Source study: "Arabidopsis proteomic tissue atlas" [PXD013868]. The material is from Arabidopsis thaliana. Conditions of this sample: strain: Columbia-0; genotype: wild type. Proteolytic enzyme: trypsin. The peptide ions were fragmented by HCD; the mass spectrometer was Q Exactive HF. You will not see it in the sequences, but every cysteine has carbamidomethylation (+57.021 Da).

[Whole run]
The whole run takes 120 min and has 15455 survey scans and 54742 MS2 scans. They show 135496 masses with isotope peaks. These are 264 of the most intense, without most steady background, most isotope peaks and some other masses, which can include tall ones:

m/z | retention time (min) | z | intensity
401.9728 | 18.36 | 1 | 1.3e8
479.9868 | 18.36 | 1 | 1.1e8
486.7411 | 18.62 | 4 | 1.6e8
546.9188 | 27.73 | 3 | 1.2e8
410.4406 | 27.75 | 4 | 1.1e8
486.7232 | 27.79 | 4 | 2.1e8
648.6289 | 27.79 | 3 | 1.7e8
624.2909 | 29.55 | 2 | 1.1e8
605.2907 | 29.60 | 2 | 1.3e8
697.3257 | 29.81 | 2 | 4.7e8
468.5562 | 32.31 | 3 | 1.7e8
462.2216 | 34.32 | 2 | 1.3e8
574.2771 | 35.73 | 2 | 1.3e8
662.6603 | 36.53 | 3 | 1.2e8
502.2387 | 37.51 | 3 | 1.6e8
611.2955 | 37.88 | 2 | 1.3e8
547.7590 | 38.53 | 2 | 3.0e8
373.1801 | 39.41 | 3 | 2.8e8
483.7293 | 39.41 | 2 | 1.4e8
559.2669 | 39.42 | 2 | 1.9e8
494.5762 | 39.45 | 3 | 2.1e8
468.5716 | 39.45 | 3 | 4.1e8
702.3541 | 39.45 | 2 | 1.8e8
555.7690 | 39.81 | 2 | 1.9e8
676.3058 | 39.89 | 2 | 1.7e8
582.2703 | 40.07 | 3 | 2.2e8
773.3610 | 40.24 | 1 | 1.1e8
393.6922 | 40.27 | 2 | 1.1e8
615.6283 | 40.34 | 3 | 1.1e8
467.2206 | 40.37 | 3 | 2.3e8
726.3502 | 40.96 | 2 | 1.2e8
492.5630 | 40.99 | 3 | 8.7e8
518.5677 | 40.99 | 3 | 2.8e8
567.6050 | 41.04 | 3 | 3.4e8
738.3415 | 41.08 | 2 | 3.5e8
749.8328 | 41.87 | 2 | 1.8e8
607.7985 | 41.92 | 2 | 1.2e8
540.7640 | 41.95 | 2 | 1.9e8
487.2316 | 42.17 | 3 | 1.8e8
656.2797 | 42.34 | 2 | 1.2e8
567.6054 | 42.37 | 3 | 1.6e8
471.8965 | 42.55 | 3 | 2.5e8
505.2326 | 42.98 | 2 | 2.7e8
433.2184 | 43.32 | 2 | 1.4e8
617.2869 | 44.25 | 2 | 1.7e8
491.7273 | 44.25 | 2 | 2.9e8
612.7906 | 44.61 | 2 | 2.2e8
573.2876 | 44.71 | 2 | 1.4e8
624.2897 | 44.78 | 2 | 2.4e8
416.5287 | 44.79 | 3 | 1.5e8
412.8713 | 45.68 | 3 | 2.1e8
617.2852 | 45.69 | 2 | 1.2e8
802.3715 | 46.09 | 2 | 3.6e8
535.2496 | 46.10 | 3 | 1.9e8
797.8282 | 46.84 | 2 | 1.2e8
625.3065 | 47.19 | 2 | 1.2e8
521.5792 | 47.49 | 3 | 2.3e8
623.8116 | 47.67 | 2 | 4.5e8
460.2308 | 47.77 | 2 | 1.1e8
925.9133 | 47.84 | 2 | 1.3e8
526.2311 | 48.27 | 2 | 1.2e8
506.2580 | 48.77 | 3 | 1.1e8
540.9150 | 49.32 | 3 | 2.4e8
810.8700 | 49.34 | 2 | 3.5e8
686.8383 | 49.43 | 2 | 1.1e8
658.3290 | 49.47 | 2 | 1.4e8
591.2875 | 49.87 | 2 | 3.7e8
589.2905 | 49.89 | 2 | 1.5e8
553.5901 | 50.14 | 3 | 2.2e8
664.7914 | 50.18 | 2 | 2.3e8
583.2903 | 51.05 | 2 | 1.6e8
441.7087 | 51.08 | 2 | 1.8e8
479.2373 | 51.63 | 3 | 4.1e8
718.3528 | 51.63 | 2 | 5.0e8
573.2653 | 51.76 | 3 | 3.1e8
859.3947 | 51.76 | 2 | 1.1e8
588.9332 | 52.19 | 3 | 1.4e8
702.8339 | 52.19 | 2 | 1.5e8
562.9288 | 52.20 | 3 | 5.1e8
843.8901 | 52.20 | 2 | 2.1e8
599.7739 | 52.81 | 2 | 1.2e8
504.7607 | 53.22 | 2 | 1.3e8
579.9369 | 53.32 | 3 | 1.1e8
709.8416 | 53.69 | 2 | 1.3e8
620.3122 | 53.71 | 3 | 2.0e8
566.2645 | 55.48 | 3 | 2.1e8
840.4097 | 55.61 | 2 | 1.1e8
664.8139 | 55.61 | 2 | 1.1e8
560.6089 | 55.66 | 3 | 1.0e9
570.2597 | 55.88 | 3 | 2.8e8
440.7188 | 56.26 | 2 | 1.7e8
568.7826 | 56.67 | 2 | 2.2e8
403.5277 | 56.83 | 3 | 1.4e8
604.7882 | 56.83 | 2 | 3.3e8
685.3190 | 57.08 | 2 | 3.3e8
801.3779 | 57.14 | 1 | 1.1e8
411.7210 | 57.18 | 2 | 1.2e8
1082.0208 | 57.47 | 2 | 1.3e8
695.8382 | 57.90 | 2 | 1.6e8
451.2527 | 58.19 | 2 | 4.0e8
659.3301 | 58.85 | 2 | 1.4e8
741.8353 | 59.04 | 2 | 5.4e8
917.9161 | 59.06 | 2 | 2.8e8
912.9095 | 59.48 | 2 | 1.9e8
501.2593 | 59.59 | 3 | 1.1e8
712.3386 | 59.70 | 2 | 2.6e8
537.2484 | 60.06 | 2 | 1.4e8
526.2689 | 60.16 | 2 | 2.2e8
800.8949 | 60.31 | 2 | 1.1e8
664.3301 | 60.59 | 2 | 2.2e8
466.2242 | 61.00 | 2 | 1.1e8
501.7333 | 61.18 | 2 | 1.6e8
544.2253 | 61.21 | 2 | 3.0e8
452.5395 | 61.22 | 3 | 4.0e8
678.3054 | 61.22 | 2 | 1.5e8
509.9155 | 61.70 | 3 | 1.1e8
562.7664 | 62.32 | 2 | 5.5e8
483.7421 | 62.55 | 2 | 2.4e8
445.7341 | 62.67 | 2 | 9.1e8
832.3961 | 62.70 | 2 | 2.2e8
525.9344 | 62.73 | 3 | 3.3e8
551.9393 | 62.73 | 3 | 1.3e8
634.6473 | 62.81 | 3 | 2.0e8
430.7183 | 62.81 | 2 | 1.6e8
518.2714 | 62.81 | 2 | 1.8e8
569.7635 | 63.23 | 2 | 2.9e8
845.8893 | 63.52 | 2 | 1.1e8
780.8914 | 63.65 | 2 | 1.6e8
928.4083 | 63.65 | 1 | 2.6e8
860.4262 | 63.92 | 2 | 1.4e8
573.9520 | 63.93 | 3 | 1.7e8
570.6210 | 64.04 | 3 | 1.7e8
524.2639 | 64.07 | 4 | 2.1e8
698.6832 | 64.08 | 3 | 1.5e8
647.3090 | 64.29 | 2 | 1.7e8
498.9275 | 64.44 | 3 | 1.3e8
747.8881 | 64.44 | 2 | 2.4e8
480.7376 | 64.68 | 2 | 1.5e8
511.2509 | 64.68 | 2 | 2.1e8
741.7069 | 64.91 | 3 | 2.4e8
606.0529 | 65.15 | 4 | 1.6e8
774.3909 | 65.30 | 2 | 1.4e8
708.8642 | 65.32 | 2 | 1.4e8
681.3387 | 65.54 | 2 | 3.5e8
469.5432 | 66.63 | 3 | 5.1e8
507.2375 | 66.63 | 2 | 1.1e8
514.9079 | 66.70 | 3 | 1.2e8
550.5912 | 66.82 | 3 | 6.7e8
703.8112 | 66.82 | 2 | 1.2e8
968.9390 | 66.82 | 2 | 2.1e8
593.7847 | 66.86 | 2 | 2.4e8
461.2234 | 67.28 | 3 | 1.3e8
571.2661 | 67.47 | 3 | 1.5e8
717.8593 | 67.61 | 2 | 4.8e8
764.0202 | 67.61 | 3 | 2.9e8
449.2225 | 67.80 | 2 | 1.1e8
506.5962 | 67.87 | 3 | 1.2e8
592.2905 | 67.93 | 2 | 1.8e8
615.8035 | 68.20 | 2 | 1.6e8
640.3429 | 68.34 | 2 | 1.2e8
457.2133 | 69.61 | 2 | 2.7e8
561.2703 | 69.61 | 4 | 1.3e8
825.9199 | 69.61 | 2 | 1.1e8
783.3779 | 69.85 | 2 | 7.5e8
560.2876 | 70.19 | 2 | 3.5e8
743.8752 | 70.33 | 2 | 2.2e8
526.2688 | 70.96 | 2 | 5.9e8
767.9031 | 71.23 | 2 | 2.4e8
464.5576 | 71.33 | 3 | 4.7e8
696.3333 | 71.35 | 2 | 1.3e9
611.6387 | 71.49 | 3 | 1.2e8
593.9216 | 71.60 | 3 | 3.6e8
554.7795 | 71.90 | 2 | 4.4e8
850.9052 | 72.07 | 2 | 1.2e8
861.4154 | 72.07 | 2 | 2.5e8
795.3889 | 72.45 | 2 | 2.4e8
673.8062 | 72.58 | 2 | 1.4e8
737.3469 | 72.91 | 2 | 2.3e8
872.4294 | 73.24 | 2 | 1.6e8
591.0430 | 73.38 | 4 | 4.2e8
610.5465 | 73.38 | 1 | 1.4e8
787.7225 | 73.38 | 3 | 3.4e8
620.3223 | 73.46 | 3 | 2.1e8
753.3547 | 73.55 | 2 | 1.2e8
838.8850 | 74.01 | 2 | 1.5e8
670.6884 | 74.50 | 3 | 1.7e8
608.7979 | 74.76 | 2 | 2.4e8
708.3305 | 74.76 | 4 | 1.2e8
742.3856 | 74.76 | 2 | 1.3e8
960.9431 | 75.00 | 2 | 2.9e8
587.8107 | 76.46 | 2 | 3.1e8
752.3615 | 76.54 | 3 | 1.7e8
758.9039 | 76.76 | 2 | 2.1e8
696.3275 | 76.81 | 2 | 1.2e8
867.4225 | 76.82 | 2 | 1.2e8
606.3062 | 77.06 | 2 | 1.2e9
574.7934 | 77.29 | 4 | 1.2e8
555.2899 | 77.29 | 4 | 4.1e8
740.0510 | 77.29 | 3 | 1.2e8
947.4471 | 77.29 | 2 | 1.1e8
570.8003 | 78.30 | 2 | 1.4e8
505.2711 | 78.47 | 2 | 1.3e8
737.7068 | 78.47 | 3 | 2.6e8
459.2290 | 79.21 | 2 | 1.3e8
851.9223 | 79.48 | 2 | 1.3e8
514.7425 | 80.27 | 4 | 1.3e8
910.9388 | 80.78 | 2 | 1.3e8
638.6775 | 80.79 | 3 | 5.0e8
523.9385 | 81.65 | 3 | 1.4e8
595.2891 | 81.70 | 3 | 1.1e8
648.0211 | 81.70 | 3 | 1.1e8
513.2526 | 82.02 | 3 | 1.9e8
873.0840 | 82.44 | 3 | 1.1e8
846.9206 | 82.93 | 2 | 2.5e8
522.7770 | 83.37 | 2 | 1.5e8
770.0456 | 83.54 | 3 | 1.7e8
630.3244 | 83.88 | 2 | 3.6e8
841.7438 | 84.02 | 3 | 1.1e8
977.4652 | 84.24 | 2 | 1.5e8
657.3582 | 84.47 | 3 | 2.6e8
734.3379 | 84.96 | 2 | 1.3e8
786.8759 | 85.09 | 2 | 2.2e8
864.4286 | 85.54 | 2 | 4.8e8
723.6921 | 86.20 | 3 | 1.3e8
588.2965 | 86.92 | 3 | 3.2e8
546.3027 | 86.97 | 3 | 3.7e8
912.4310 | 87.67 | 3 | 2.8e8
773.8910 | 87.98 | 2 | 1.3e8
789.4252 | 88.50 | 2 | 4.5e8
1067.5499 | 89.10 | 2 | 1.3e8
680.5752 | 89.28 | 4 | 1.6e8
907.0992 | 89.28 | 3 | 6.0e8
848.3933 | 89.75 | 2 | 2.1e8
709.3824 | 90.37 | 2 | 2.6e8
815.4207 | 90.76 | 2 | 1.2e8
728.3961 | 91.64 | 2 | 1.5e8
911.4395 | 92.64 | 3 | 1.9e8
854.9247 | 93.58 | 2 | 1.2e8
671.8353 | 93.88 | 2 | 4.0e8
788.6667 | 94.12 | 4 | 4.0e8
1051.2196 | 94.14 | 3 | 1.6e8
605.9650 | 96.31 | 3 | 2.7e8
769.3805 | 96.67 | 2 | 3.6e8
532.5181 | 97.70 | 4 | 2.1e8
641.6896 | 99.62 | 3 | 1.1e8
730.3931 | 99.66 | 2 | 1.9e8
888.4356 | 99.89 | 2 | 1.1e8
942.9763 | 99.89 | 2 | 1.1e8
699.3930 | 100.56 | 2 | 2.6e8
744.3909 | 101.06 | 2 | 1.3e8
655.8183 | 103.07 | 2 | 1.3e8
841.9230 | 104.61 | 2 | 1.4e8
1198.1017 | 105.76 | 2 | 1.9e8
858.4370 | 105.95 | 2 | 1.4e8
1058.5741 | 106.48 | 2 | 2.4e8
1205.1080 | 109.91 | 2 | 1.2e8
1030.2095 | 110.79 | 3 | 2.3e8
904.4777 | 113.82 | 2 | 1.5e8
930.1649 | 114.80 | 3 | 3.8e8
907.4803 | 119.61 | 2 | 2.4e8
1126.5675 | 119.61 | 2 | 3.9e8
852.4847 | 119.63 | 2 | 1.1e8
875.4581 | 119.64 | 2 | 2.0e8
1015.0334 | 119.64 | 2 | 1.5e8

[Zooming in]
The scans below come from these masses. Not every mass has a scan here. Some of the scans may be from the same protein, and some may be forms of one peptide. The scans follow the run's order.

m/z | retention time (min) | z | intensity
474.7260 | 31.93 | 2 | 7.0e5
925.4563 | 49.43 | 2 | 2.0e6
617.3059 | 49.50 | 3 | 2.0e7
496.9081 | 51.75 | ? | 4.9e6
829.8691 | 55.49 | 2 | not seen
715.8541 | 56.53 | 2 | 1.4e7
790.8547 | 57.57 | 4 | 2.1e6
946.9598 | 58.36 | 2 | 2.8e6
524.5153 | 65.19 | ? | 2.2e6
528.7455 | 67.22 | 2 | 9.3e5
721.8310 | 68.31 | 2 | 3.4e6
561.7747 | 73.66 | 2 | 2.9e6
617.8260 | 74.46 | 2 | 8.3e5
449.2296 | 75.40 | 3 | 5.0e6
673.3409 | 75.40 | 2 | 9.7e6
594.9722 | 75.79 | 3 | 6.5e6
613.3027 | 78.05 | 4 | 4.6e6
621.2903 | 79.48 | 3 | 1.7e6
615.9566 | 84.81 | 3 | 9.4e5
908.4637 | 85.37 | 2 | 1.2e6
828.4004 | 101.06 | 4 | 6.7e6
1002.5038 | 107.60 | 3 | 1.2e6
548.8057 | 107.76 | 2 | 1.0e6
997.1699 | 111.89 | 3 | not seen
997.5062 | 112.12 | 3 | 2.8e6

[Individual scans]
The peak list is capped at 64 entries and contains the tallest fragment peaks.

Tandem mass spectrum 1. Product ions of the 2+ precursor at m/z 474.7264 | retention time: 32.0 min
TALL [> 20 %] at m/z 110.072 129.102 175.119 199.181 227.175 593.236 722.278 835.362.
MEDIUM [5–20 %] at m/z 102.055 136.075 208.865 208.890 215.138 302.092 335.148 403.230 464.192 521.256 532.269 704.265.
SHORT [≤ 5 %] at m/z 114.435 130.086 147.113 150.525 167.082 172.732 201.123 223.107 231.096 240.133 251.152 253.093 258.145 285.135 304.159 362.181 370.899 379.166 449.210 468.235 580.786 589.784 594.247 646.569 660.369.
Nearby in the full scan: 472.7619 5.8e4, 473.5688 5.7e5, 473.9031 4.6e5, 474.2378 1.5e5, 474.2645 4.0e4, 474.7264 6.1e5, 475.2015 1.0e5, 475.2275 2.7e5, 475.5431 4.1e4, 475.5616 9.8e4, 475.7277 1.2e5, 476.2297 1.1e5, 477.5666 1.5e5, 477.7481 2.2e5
Assignments: 175.119 (y1 +R) | 335.148 (y2 +C) | 464.192 (y3 +E) | 593.236 (y4 +E) | 722.278 (y5 +E) | 835.362 (y6 +L) | 227.175 (b2 +LL) | 704.265 (y5-H2O) | 199.181 (a2) | 102.055 (immonium E)
Candidate: LLEEECR
Match probability: 99%
Alternative assignments: -
Source protein: Glucuronokinase 1 (GLCAK1, Q93ZC9) (or a close relative)

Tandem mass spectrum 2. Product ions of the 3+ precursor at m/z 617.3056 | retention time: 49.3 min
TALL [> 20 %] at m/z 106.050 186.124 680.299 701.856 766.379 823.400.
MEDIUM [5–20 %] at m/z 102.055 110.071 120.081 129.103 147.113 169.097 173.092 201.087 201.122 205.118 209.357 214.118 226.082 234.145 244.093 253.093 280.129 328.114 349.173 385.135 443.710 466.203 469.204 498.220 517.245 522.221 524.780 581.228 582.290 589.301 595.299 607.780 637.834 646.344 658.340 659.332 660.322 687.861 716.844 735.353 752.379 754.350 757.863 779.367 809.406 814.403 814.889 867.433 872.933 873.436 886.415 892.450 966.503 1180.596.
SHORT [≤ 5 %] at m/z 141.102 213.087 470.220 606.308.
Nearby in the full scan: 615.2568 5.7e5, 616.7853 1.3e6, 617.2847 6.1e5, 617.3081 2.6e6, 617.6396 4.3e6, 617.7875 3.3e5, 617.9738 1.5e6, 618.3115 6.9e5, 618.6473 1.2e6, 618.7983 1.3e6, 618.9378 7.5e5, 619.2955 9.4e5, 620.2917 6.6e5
Assignments: 106.050 (y1 +S) | 205.118 (y2 +V) | 214.118 (b2 +NV) | 466.203 (b4 +DH) | 581.228 (b5 +D) | 680.299 (b6 +V) | 779.367 (b7 +V) | 892.450 (b8 +I) | 524.780 (b9^2 +R) | 589.301 (b10^2 +E) | 637.834 (b11^2 +P) | 701.856 (b12^2 +Q) | 766.379 (b13^2 +E) | 823.400 (b14^2 +N) | 872.933 (b15^2 +V) | 752.379 (y13-H2O^2) | 757.863 (b13-NH3^2) | 814.889 (b14-NH3^2) | 186.124 (a2) | 226.082 (EN-H2O internal) | 244.093 (EN internal) | 253.093 (DH internal) | 469.204 (PQEN internal) | 102.055 (immonium E) | 110.071 (immonium H) | 873.436 (b15^2+i)
Candidate: NVDHDVVIREPQENVS
Match probability: 99%
Alternative assignments: -
Source protein: 4'-phosphopantetheinyl transferase domain protein (At2g02770, F4IRA7)

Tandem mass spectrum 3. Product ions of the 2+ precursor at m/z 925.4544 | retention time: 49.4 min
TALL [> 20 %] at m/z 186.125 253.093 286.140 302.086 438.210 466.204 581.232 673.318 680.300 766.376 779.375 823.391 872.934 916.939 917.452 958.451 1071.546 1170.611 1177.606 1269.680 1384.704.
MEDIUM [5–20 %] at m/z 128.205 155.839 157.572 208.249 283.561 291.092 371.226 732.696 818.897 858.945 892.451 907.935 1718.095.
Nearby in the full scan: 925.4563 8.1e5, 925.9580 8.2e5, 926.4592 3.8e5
Same neutral mass as scan 2, at another charge and at about the same time. Shared peaks include scan 2's b4, b5, b6, b7, b8, b13^2, b14^2 and b15^2.
Assignments: 673.318 (y6) | 958.451 (y8 +RE) | 1071.546 (y9 +I) | 1170.611 (y10 +V) | 1269.680 (y11 +V) | 1384.704 (y12 +D) | 818.897 (y14^2 +DH) | 466.204 (b4) | 581.232 (b5 +D) | 680.300 (b6 +V) | 779.375 (b7 +V) | 892.451 (b8 +I) | 1177.606 (b10 +RE) | 766.376 (b13^2 +PQE) | 823.391 (b14^2 +N) | 872.934 (b15^2 +V) | 438.210 (b8-NH3^2) | 186.125 (a2) | 916.939 (p-NH3^2) | 253.093 (DH internal)
Candidate: NVDHDVVIREPQENVS
Match probability: 99%
Alternative assignments: -
Source protein: 4'-phosphopantetheinyl transferase domain protein (At2g02770, F4IRA7)

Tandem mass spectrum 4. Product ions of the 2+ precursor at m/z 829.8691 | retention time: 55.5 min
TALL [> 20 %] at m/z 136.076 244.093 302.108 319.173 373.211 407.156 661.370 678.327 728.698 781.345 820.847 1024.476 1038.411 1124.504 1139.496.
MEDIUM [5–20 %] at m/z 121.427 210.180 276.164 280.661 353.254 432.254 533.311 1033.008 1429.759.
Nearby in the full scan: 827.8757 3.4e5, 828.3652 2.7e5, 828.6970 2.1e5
Assignments: 319.173 (y3 +SGR) | 432.254 (y4 +L) | 533.311 (y5 +T) | 661.370 (y7 +GA) | 1024.476 (y10 +SM(ox)E) | 1139.496 (y11 +D) | 244.093 (b2 +QD) | 407.156 (b3 +Y) | 373.211 (ATLS internal) | 136.076 (immonium Y)
Candidate: QDYIDSM(ox)EGATLSGR
Match probability: 99%
Alternative assignments: -
Source protein: Zeta-carotene desaturase, chloroplastic/chromoplastic (ZDS1, Q38893)

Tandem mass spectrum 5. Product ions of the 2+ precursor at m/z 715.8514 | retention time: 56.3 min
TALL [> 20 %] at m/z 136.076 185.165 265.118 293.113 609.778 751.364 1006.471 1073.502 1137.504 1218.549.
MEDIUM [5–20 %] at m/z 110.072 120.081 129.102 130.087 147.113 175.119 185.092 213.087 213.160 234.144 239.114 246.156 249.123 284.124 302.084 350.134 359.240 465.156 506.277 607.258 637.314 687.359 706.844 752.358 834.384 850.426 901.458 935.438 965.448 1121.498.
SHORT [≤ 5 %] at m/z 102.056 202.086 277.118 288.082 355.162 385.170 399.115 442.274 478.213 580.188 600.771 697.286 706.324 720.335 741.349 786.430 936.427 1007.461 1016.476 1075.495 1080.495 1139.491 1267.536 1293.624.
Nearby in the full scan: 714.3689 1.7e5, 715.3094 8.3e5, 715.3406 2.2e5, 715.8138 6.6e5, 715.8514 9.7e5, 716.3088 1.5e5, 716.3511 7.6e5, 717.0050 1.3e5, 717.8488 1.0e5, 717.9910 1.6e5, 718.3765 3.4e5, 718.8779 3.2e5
Assignments: 147.113 (y1 +K) | 234.144 (y2 +S) | 478.213 (y4 +DE) | 607.258 (y5 +E) | 720.335 (y6 +L) | 834.384 (y7 +N) | 935.438 (y8 +T) | 1006.471 (y9 +A) | 1121.498 (y10 +D) | 1218.549 (y11 +P) | 609.778 (y11^2) | 213.160 (b2 +VL) | 129.102 (y1-H2O) | 130.087 (y1-NH3) | 600.771 (y11-H2O^2) | 185.165 (a2) | 706.844 (p-H2O^2) | 284.124 (PDA internal) | 385.170 (PDAT internal) | 102.056 (immonium E)
Candidate: VLPDATNLEDESK
Match probability: 99%
Alternative assignments: -
Source protein: Sugar transport protein 7 (STP7, O04249)
Probable second peptide in the scan: YEGDDVNMM(ox)LAR (2+, m/z 715.31): 175.119 (y1) | 246.156 (y2) | 293.113 (b2) | 350.134 (b3) | 359.240 (y3) | 506.277 (y4) | 580.188 (b5) | 637.314 (y5) | 751.364 (y6) | 850.426 (y7) | 965.448 (y8) | 1137.504 (y10)

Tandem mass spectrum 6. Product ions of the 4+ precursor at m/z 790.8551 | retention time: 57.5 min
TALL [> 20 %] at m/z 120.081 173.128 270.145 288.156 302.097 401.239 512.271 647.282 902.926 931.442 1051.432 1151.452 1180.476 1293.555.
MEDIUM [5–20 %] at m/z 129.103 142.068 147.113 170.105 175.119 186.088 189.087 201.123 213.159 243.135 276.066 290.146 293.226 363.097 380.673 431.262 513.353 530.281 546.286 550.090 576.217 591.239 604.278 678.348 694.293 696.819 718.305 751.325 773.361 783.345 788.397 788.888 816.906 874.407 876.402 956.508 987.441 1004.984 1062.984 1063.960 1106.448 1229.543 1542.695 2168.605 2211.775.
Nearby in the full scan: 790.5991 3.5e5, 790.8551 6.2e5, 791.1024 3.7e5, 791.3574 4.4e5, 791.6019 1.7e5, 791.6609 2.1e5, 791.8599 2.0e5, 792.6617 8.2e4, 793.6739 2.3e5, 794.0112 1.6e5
Assignments: 175.119 (y1 +R) | 513.353 (y4 +PLK) | 956.508 (y8) | 678.348 (y12^2) | 788.397 (y14^2 +GY) | 816.906 (y15^2 +G) | 874.407 (y16^2 +N(deam)) | 902.926 (y17^2 +G) | 931.442 (y18^2 +G) | 1004.984 (y19^2 +F) | 604.278 (b5) | 876.402 (b8 +GQS) | 1151.452 (b10 +CD) | 576.217 (b10^2) | 363.097 (SCD internal) | 120.081 (immonium F)
Candidate: KCSVEGQSCDFGGN(deam)GGYDGNLGEEQPLKR with an M+1 precursor
Match probability: 90%
Alternative assignments: -
Source protein: Transcription factor MYB73 (MYB73, O23160)

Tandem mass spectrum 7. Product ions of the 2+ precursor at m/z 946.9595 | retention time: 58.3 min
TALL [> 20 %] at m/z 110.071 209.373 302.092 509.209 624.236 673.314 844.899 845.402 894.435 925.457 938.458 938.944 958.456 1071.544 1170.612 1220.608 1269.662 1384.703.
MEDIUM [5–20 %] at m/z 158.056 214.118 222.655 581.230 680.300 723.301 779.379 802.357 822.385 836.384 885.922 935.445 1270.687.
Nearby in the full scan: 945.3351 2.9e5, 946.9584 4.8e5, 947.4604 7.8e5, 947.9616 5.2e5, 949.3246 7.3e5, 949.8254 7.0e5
Compared with scan 2, the neutral mass is about 43.01 Da heavier. Shifted by that mass: scan 2's b4 to 509.209, b5 to 624.236, b6 to 723.301, b7 to 822.385, b8 to 935.445.
Assignments: 673.314 (y6) | 802.357 (y7 +E) | 958.456 (y8 +R) | 1071.544 (y9 +I) | 1170.612 (y10 +V) | 1269.662 (y11 +V) | 1384.703 (y12 +D) | 158.056 (b1 +(carb)-N) | 509.209 (b4 +VDH) | 624.236 (b5 +D) | 723.301 (b6 +V) | 822.385 (b7 +V) | 935.445 (b8 +I) | 1220.608 (b10 +RE) | 844.899 (b14^2) | 894.435 (b15^2 +V) | 779.379 (b13-NH3^2) | 836.384 (b14-NH3^2) | 885.922 (b15-NH3^2) | 214.118 (NV internal) | 110.071 (immonium H) | 845.402 (b14^2+i)
Candidate: (carb)-NVDHDVVIREPQENVS
Match probability: 85%
Alternative assignments: -
Source protein: 4'-phosphopantetheinyl transferase domain protein (At2g02770, F4IRA7)

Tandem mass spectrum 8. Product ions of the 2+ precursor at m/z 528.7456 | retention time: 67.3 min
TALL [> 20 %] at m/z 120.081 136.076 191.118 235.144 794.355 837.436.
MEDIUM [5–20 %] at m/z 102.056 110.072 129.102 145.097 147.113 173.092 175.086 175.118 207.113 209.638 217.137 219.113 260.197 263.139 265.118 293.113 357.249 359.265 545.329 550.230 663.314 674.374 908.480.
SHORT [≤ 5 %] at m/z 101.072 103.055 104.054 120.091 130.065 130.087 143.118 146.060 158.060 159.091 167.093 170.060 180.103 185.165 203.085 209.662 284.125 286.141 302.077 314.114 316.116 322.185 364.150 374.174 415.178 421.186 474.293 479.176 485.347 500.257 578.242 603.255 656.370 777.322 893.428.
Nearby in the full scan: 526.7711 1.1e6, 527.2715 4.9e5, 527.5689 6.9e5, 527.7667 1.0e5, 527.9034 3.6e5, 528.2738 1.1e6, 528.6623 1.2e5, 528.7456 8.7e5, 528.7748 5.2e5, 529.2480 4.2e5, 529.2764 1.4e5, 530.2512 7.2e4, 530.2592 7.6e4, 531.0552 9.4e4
Assignments: 175.118 (y1 +R) | 421.186 (y3 +MD) | 550.230 (y4 +E) | 663.314 (y5 +L) | 794.355 (y6 +M) | 893.428 (y7 +V) | 263.139 (b2 +YV) | 777.322 (y6-NH3) | 235.144 (a2) | 374.174 (MLE internal) | 102.056 (immonium E) | 104.054 (immonium M) | 136.076 (immonium Y)
Candidate: YVMLEMDR
Match probability: 99%
Alternative assignments: -
Source protein: Probable methyltransferase PMT21 (ERD3, Q94II3)
Probable second peptide in the scan: FAYEADVLK (2+, m/z 528.27): 147.113 (y1) | 219.113 (b2) | 260.197 (y2) | 359.265 (y3) | 474.293 (y4) | 545.329 (y5) | 674.374 (y6) | 837.436 (y7)

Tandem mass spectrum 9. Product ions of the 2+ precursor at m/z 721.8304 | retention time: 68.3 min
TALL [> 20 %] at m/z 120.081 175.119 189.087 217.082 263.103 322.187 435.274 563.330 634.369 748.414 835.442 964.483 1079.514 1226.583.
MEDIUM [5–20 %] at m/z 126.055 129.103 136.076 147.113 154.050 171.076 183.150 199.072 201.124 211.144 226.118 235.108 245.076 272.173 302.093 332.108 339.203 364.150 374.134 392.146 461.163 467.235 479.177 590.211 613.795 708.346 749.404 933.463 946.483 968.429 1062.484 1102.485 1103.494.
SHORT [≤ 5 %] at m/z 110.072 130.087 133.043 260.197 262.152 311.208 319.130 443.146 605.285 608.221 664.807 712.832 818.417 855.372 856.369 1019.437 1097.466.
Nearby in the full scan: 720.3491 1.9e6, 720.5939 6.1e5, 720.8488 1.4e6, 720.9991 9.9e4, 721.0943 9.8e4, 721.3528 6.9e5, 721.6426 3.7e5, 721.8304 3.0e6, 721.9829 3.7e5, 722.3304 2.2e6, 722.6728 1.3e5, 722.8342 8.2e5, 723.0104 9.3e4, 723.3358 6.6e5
Assignments: 175.119 (y1 +R) | 322.187 (y2 +F) | 435.274 (y3 +I) | 563.330 (y4 +Q) | 634.369 (y5 +A) | 748.414 (y6 +N) | 835.442 (y7 +S) | 964.483 (y8 +E) | 1079.514 (y9 +D) | 1226.583 (y10 +F) | 613.795 (y10^2) | 217.082 (b2 +SE) | 364.150 (b3 +F) | 479.177 (b4 +D) | 608.221 (b5 +E) | 818.417 (y7-NH3) | 946.483 (y8-H2O) | 1062.484 (y9-NH3) | 605.285 (y10-NH3^2) | 199.072 (b2-H2O) | 461.163 (b4-H2O) | 590.211 (b5-H2O) | 189.087 (a2) | 712.832 (p-H2O^2) | 235.108 (FD-CO internal) | 245.076 (DE internal) | 263.103 (FD internal) | 332.108 (DES internal) | 374.134 (EFD-H2O internal) | 392.146 (EFD internal) | 120.081 (immonium F)
Candidate: SEFDESNAQIFR
Match probability: 99%
Alternative assignments: -
Source protein: Dbj|BAA83359.1 (At5g52180, Q9LTK2)

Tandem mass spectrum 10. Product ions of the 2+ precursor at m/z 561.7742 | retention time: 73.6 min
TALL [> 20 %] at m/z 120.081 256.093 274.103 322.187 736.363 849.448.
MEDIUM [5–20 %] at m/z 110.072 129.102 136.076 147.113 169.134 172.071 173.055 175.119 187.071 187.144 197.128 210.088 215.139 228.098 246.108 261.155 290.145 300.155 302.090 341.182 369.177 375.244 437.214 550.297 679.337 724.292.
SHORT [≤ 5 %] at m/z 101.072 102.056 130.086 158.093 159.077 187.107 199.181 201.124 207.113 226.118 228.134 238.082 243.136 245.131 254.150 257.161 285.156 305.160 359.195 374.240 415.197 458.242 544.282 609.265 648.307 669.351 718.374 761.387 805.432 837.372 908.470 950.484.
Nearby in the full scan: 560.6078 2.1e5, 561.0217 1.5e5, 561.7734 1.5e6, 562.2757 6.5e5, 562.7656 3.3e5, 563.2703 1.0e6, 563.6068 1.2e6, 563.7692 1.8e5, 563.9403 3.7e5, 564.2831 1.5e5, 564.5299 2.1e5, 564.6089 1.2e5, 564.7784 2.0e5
Assignments: 175.119 (y1 +R) | 322.187 (y2 +F) | 437.214 (y3 +D) | 550.297 (y4 +L) | 679.337 (y5 +E) | 736.363 (y6 +G) | 849.448 (y7 +I) | 950.484 (y8 +T) | 173.055 (b2 +DG) | 274.103 (b3 +T) | 158.093 (y1-NH3) | 305.160 (y2-NH3) | 256.093 (b3-H2O) | 369.177 (b4-H2O) | 246.108 (a3) | 159.077 (GT internal) | 187.071 (GE internal) | 187.144 (TI-CO internal) | 197.128 (TI-H2O internal) | 215.139 (TI internal) | 243.136 (EL internal) | 300.155 (IGE internal) | 102.056 (immonium E) | 120.081 (immonium F)
Candidate: DGTIGELDFR
Match probability: 99%
Alternative assignments: -
Source protein: Zeta-carotene desaturase, chloroplastic/chromoplastic (ZDS1, Q38893)

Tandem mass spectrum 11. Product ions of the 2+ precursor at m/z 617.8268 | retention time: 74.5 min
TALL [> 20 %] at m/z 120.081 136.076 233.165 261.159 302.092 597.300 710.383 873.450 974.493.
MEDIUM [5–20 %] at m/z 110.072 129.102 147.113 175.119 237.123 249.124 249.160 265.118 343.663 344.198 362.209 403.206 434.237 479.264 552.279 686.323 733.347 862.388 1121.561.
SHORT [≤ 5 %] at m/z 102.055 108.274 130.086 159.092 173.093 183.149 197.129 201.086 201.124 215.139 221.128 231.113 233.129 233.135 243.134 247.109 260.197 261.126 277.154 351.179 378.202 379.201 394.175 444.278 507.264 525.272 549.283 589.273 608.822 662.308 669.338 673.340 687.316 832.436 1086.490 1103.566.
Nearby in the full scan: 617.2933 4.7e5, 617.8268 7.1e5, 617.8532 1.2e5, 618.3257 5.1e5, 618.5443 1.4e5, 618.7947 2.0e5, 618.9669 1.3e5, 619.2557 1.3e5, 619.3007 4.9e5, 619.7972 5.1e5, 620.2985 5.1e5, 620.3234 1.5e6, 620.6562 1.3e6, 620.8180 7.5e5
Assignments: 175.119 (y1 +R) | 434.237 (y4 +STA) | 597.300 (y5 +Y) | 710.383 (y6 +L) | 873.450 (y7 +Y) | 974.493 (y8 +T) | 1121.561 (y9 +F) | 261.159 (b2 +IF) | 362.209 (b3 +T) | 525.272 (b4 +Y) | 1103.566 (y9-H2O) | 552.279 (y9-H2O^2) | 344.198 (b3-H2O) | 507.264 (b4-H2O) | 233.165 (a2) | 608.822 (p-H2O^2) | 173.093 (TA internal) | 221.128 (FT-CO internal) | 231.113 (FT-H2O internal) | 237.123 (TY-CO internal) | 247.109 (TY-H2O internal) | 249.124 (FT internal) | 249.160 (YL-CO internal) | 265.118 (TY internal) | 277.154 (YL internal) | 378.202 (TYL internal) | 120.081 (immonium F) | 136.076 (immonium Y)
Candidate: IFTYLYSTAR
Match probability: 99%
Alternative assignments: -
Source protein: [Pyruvate dehydrogenase (acetyl-transferring)] kinase, mitochondrial (PDK, Q9SBJ1)

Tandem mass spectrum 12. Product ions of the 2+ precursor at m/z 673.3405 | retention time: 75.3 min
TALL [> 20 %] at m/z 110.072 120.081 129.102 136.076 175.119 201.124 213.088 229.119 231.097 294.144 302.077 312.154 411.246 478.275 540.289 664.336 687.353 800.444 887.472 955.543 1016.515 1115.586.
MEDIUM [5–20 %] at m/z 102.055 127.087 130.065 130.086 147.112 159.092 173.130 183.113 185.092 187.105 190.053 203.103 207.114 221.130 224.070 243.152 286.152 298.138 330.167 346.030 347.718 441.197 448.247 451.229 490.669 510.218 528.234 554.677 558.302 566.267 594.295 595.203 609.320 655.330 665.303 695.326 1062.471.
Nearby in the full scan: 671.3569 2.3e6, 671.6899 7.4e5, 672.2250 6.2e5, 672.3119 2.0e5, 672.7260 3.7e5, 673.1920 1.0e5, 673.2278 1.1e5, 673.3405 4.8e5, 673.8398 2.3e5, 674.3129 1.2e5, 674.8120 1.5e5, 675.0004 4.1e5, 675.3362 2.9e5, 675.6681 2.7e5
Assignments: 175.119 (y1 +R) | 411.246 (y3 +VH) | 540.289 (y4 +E) | 687.353 (y5 +F) | 800.444 (y6 +L) | 887.472 (y7 +S) | 1016.515 (y8 +E) | 1115.586 (y9 +V) | 558.302 (y9^2) | 231.097 (b2 +ET) | 330.167 (b3 +V) | 213.088 (b2-H2O) | 312.154 (b3-H2O) | 441.197 (b4-H2O) | 528.234 (b5-H2O) | 102.055 (a1) | 203.103 (a2) | 664.336 (p-H2O^2) | 173.130 (TV-CO internal) | 183.113 (TV-H2O internal) | 201.124 (TV internal) | 229.119 (VE internal) | 110.072 (immonium H) | 120.081 (immonium F)
Candidate: ETVESLFEVHR
Match probability: 99%
Alternative assignments: -
Source protein: tRNase Z TRZ1 (TRZ1, Q8LGU7)

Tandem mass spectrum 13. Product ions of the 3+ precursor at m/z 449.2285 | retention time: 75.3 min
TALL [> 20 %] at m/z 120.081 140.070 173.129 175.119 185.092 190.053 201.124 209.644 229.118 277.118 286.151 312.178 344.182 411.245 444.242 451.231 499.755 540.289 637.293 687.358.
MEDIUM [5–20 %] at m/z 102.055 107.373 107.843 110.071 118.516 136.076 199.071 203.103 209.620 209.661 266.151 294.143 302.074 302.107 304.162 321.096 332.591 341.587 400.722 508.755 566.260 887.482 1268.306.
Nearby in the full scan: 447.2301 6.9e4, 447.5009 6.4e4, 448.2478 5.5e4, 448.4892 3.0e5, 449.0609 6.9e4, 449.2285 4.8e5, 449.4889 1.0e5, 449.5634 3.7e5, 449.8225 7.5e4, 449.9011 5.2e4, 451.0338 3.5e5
The same neutral mass as scan 12, in a different charge state and at about the same time. The peaks in common include that scan's y1, y3, y4, y5 and y7.
Assignments: 175.119 (y1 +R) | 312.178 (y2 +H) | 411.245 (y3 +V) | 540.289 (y4 +E) | 687.358 (y5 +F) | 344.182 (y5^2) | 400.722 (y6^2 +L) | 887.482 (y7 +S) | 444.242 (y7^2) | 508.755 (y8^2 +E) | 499.755 (y8-H2O^2) | 102.055 (a1) | 203.103 (a2) | 173.129 (TV-CO internal) | 201.124 (TV internal) | 229.118 (VE internal) | 277.118 (FE internal) | 110.071 (immonium H) | 120.081 (immonium F)
Candidate: ETVESLFEVHR
Match probability: 98%
Alternative assignments: -
Source protein: tRNase Z TRZ1 (TRZ1, Q8LGU7)

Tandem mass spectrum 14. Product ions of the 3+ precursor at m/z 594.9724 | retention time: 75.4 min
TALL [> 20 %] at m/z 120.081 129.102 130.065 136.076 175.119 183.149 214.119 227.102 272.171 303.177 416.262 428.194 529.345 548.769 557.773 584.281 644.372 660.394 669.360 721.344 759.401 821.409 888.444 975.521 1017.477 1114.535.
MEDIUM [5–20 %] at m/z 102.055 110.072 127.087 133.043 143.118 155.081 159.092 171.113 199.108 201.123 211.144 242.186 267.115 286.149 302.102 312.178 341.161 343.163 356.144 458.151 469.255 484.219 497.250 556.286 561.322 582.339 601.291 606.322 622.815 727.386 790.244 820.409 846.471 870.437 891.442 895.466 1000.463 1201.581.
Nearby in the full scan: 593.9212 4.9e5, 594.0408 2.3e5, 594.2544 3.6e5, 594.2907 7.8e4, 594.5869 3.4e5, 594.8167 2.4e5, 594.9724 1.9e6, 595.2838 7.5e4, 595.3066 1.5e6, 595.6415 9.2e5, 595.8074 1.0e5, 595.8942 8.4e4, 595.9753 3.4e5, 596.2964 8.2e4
Assignments: 175.119 (y1 +R) | 303.177 (y2 +Q) | 416.262 (y3 +L) | 529.345 (y4 +L) | 644.372 (y5 +D) | 759.401 (y6 +D) | 888.444 (y7 +E) | 1017.477 (y8 +E) | 1114.535 (y9 +P) | 557.773 (y9^2) | 601.291 (y10^2 +S) | 242.186 (b2 +IK) | 582.339 (b5 +GPW) | 895.466 (b8 +SPE) | 286.149 (y2-NH3) | 870.437 (y7-H2O) | 1000.463 (y8-NH3) | 548.769 (y9-H2O^2) | 127.087 (GP-CO internal) | 155.081 (GP internal) | 199.108 (PE-CO internal) | 227.102 (PE internal) | 341.161 (GPW internal) | 356.144 (PEE internal) | 428.194 (GPWS internal) | 469.255 (KGPW internal) | 102.055 (immonium E) | 159.092 (immonium W)
Candidate: IKGPWSPEEDDLLQR
Match probability: 98%
Alternative assignments: -
Source protein: Transcription factor MYB73 (MYB73, O23160)
Probable second peptide in the scan: CNNDNGDVAVDFFHR (3+, m/z 593.92): 312.178 (y2) | 721.344 (y5) | 790.244 (b7) | 820.409 (y6) | 891.442 (y7)

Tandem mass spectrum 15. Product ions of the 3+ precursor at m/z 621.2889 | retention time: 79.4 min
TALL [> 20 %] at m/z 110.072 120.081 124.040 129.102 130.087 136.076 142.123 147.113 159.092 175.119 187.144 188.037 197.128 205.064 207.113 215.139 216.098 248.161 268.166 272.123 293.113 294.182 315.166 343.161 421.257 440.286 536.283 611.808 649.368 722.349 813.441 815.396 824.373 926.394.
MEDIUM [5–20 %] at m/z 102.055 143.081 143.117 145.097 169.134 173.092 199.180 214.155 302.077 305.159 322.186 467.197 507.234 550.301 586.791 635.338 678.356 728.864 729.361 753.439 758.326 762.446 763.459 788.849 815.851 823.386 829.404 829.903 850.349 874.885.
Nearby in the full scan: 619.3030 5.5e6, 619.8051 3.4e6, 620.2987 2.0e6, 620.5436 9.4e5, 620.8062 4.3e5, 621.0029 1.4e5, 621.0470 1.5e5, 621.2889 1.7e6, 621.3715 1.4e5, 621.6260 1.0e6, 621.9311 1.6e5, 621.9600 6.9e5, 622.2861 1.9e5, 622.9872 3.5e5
Assignments: 175.119 (y1 +R) | 550.301 (y4 +FLD) | 678.356 (y5 +Q) | 586.791 (y9^2) | 728.864 (y12^2 +GNL) | 829.404 (y14^2 +NS) | 205.064 (b2 +GM(ox)) | 302.077 (b3-NH3) | 102.055 (immonium E) | 110.072 (immonium H) | 120.081 (immonium F) | 729.361 (y12^2+i) | 829.903 (y14^2+i)
Candidate: GM(ox)NSGNLDEIHQFLDR
Match probability: 90%
Alternative assignments: -
Source protein: [Pyruvate dehydrogenase (acetyl-transferring)] kinase, mitochondrial (PDK, Q9SBJ1)

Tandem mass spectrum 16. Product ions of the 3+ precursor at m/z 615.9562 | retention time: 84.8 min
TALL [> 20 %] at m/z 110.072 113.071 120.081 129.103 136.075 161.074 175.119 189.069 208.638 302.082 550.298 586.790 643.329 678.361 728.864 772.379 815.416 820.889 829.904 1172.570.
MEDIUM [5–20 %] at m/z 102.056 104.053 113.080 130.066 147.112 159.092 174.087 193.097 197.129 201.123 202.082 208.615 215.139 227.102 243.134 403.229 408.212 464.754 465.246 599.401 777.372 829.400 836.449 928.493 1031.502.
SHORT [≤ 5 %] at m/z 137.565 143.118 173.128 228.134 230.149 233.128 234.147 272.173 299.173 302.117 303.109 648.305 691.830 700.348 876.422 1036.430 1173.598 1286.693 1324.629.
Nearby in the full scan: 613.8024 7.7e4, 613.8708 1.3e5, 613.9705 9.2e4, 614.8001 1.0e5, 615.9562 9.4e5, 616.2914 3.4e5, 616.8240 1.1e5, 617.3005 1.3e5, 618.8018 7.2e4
Relative to scan 15, the neutral mass is about 16.00 Da lighter. Shared peaks include scan 15's y1, y4, y5, y9^2, y12^2 and y14^2. Shifted by that mass: that scan's b2 to 189.069.
Assignments: 175.119 (y1 +R) | 403.229 (y3 +LD) | 550.298 (y4 +F) | 678.361 (y5 +Q) | 815.416 (y6 +H) | 408.212 (y6^2) | 928.493 (y7 +I) | 464.754 (y7^2) | 1172.570 (y9 +DE) | 586.790 (y9^2) | 643.329 (y10^2 +L) | 700.348 (y11^2 +N) | 728.864 (y12^2 +G) | 772.379 (y13^2 +S) | 829.400 (y14^2 +N) | 189.069 (b2 +GM) | 303.109 (b3 +N) | 691.830 (y11-NH3^2) | 820.889 (y14-NH3^2) | 161.074 (a2) | 174.087 (NS-CO internal) | 202.082 (NS internal) | 215.139 (EI-CO internal) | 228.134 (NL internal) | 243.134 (EI internal) | 102.056 (immonium E) | 104.053 (immonium M) | 110.072 (immonium H) | 120.081 (immonium F) | 829.904 (y14^2+i)
Candidate: GMNSGNLDEIHQFLDR
Match probability: 99%
Alternative assignments: -
Source protein: [Pyruvate dehydrogenase (acetyl-transferring)] kinase, mitochondrial (PDK, Q9SBJ1)

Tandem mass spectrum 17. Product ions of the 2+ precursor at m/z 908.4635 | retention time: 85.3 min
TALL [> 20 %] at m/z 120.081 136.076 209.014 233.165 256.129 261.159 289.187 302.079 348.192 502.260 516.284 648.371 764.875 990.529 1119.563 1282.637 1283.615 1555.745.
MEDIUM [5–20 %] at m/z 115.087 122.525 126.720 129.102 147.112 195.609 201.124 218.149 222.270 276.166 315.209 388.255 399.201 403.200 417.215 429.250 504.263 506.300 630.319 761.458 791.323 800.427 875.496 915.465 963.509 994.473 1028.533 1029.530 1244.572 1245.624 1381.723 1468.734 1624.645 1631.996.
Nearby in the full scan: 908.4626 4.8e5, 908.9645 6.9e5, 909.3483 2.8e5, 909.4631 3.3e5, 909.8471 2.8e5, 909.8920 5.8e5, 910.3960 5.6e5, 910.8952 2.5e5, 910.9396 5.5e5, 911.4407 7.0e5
Assignments: 147.112 (y1 +K) | 218.149 (y2 +A) | 289.187 (y3 +A) | 388.255 (y4 +V) | 648.371 (y6 +PY) | 761.458 (y7 +L) | 875.496 (y8 +N) | 990.529 (y9 +D) | 1119.563 (y10 +E) | 1282.637 (y11 +Y) | 1468.734 (y13 +SV) | 1555.745 (y14 +S) | 261.159 (b2 +FL) | 348.192 (b3 +S) | 129.102 (y1-H2O) | 201.124 (y2-NH3) | 417.215 (b4-H2O) | 516.284 (b5-H2O) | 233.165 (a2) | 120.081 (immonium F) | 136.076 (immonium Y)
Candidate: FLSSVYEDNLPYVAAK
Match probability: 99%
Alternative assignments: -
Source protein: Glutathione gamma-glutamylcysteinyltransferase 2 (PCS2, Q9ZWB7)

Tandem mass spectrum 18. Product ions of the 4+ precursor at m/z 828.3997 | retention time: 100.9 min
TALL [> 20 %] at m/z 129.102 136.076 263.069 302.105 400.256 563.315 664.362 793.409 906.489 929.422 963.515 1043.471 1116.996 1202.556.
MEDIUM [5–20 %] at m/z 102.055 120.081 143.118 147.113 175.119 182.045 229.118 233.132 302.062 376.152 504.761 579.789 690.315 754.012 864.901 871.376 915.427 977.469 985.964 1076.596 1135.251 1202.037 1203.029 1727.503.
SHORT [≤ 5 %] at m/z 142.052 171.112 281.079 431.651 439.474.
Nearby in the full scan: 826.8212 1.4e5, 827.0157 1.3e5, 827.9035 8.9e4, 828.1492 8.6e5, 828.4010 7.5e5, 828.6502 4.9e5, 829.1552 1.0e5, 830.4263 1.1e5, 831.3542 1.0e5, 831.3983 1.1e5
Assignments: no assignments
Candidate: no peptide assigned

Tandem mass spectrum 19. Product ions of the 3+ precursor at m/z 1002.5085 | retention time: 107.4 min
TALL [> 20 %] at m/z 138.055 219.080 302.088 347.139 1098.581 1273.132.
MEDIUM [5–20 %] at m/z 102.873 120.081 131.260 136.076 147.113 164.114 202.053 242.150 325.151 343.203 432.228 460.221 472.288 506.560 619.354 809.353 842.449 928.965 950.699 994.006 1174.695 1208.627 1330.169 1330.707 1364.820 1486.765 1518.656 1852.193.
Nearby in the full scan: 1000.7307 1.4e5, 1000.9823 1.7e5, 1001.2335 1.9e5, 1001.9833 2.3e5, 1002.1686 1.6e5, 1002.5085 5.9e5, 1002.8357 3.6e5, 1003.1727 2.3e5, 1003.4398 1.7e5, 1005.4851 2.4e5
Assignments: 472.288 (y4) | 619.354 (y5 +F) | 1486.765 (y13) | 1098.581 (y20^2) | 1208.627 (y22^2 +GY) | 1273.132 (y23^2 +E) | 219.080 (b2 +AM(ox)) | 347.139 (b3 +Q) | 460.221 (b4 +I) | 809.353 (b7 +EGY) | 432.228 (a4) | 242.150 (QI internal) | 120.081 (immonium F) | 136.076 (immonium Y)
Candidate: AM(ox)QIEGYPIEGLSIGGHETCIIFPSLR with an M+1 precursor
Match probability: 90%
Alternative assignments: -
Source protein: tRNase Z TRZ1 (TRZ1, Q8LGU7)

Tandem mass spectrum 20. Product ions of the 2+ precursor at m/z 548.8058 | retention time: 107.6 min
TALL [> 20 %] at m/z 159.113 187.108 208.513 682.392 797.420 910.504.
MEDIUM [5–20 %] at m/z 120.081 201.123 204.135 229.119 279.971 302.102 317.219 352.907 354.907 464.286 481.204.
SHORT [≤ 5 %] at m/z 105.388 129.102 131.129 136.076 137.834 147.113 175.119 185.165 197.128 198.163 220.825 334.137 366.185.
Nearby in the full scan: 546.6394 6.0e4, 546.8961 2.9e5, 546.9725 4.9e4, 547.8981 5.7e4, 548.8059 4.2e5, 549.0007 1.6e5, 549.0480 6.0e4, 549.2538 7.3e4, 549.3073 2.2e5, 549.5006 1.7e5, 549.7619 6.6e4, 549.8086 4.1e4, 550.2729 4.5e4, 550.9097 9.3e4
Assignments: 147.113 (y1 +K) | 204.135 (y2 +G) | 317.219 (y3 +L) | 464.286 (y4 +F) | 682.392 (y6 +AF) | 797.420 (y7 +D) | 910.504 (y8 +L) | 187.108 (b2 +SV) | 129.102 (y1-H2O) | 159.113 (a2) | 201.123 (LD-CO internal) | 229.119 (LD internal) | 120.081 (immonium F)
Candidate: SVLDAFFLGK
Match probability: 99%
Alternative assignments: -
Source protein: Uncharacterized protein At4g13200, chloroplastic (At4g13200, Q8LDV3)

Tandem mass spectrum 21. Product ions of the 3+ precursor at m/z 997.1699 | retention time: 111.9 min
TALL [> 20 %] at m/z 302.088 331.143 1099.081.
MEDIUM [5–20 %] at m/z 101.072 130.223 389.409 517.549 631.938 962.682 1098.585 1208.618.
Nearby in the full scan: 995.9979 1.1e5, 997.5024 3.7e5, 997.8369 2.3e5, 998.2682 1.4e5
Assignments: 1098.585 (y20^2) | 1208.618 (y22^2 +GY) | 331.143 (b3 +AMQ) | 101.072 (immonium Q) | 1099.081 (y20^2+i)
Candidate: AMQIEGYPIEGLSIGGHETCIIFPSLR with an M+1 precursor
Match probability: 60%
Alternative assignments: -
Source protein: tRNase Z TRZ1 (TRZ1, Q8LGU7), if the peptide is right

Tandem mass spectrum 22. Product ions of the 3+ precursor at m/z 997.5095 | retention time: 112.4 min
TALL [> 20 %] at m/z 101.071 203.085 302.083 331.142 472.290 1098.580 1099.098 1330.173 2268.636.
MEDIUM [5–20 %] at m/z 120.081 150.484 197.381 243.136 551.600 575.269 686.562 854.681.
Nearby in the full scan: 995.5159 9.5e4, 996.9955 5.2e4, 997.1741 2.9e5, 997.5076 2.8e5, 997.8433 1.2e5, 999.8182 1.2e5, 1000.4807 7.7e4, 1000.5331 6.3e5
Assignments: 472.290 (y4) | 1098.580 (y20^2) | 203.085 (b2 +AM) | 331.142 (b3 +Q) | 101.071 (immonium Q) | 120.081 (immonium F)
Candidate: AMQIEGYPIEGLSIGGHETCIIFPSLR with an M+2 precursor
Match probability: 60%
Alternative assignments: -
Source protein: tRNase Z TRZ1 (TRZ1, Q8LGU7), if the peptide is right

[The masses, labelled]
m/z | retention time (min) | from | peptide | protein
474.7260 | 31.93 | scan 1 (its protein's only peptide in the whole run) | LLEEECR | GLCAK1 (or a close relative) (rests on one peptide)
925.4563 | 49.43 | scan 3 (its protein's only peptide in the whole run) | NVDHDVVIREPQENVS | 4'-phosphopantetheinyl transferase domain protein (F4IRA7) (rests on one peptide)
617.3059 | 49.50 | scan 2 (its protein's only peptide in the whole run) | NVDHDVVIREPQENVS | 4'-phosphopantetheinyl transferase domain protein (F4IRA7) (rests on one peptide)
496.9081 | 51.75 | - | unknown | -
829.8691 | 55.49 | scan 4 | QDYIDSM(ox)EGATLSGR | ZDS1
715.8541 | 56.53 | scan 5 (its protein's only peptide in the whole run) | VLPDATNLEDESK | STP7 (rests on one peptide)
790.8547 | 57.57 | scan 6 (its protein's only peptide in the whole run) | KCSVEGQSCDFGGN(deam)GGYDGNLGEEQPLKR with an M+1 precursor | MYB73 (rests on one peptide)
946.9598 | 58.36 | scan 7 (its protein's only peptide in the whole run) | (carb)-NVDHDVVIREPQENVS | 4'-phosphopantetheinyl transferase domain protein (F4IRA7) (rests on one peptide)
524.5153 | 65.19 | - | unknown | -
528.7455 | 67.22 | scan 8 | YVMLEMDR | ERD3
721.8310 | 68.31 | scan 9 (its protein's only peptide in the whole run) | SEFDESNAQIFR | Dbj|BAA83359.1 (Q9LTK2) (rests on one peptide)
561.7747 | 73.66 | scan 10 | DGTIGELDFR | ZDS1
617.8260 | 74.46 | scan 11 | IFTYLYSTAR | PDK
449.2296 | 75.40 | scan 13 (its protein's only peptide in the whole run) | ETVESLFEVHR | TRZ1 (rests on one peptide)
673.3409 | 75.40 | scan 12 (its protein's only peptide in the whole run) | ETVESLFEVHR | TRZ1 (rests on one peptide)
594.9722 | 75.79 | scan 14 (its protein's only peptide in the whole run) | IKGPWSPEEDDLLQR | MYB73 (rests on one peptide)
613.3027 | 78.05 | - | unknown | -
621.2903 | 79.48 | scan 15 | GM(ox)NSGNLDEIHQFLDR | PDK
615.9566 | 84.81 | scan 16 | GMNSGNLDEIHQFLDR | PDK
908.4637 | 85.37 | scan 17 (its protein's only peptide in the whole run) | FLSSVYEDNLPYVAAK | PCS2 (rests on one peptide)
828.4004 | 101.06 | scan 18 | unknown | -
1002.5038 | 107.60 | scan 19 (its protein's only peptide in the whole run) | AM(ox)QIEGYPIEGLSIGGHETCIIFPSLR with an M+1 precursor | TRZ1 (rests on one peptide)
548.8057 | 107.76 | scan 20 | SVLDAFFLGK | At4g13200
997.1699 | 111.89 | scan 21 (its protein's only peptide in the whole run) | AMQIEGYPIEGLSIGGHETCIIFPSLR with an M+1 precursor (uncertain) | TRZ1, if the peptide is right (rests on one peptide)
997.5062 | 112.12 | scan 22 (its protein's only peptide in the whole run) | AMQIEGYPIEGLSIGGHETCIIFPSLR with an M+2 precursor (uncertain) | TRZ1, if the peptide is right (rests on one peptide)

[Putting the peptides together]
- Scans 4 and 10: 2 peptides of Zeta-carotene desaturase, chloroplastic/chromoplastic (ZDS1, Q38893). These scans cover residues 146-155 and 510-524 of its 558 residues.
- Scans 6 and 14: 2 peptides of Transcription factor MYB73 (MYB73, O23160). These scans cover residues 12-26 and 113-141 of its 320 residues.
- Scans 11, 15 and 16: 2 peptides of [Pyruvate dehydrogenase (acetyl-transferring)] kinase, mitochondrial (PDK, Q9SBJ1). These scans cover residues 138-153 and 291-300 of its 366 residues.
- Scans 12, 13 and 19: 2 peptides of tRNase Z TRZ1 (TRZ1, Q8LGU7). These scans cover residues 6-32 and 88-98 of its 280 residues. Scans 21 and 22 may belong here too.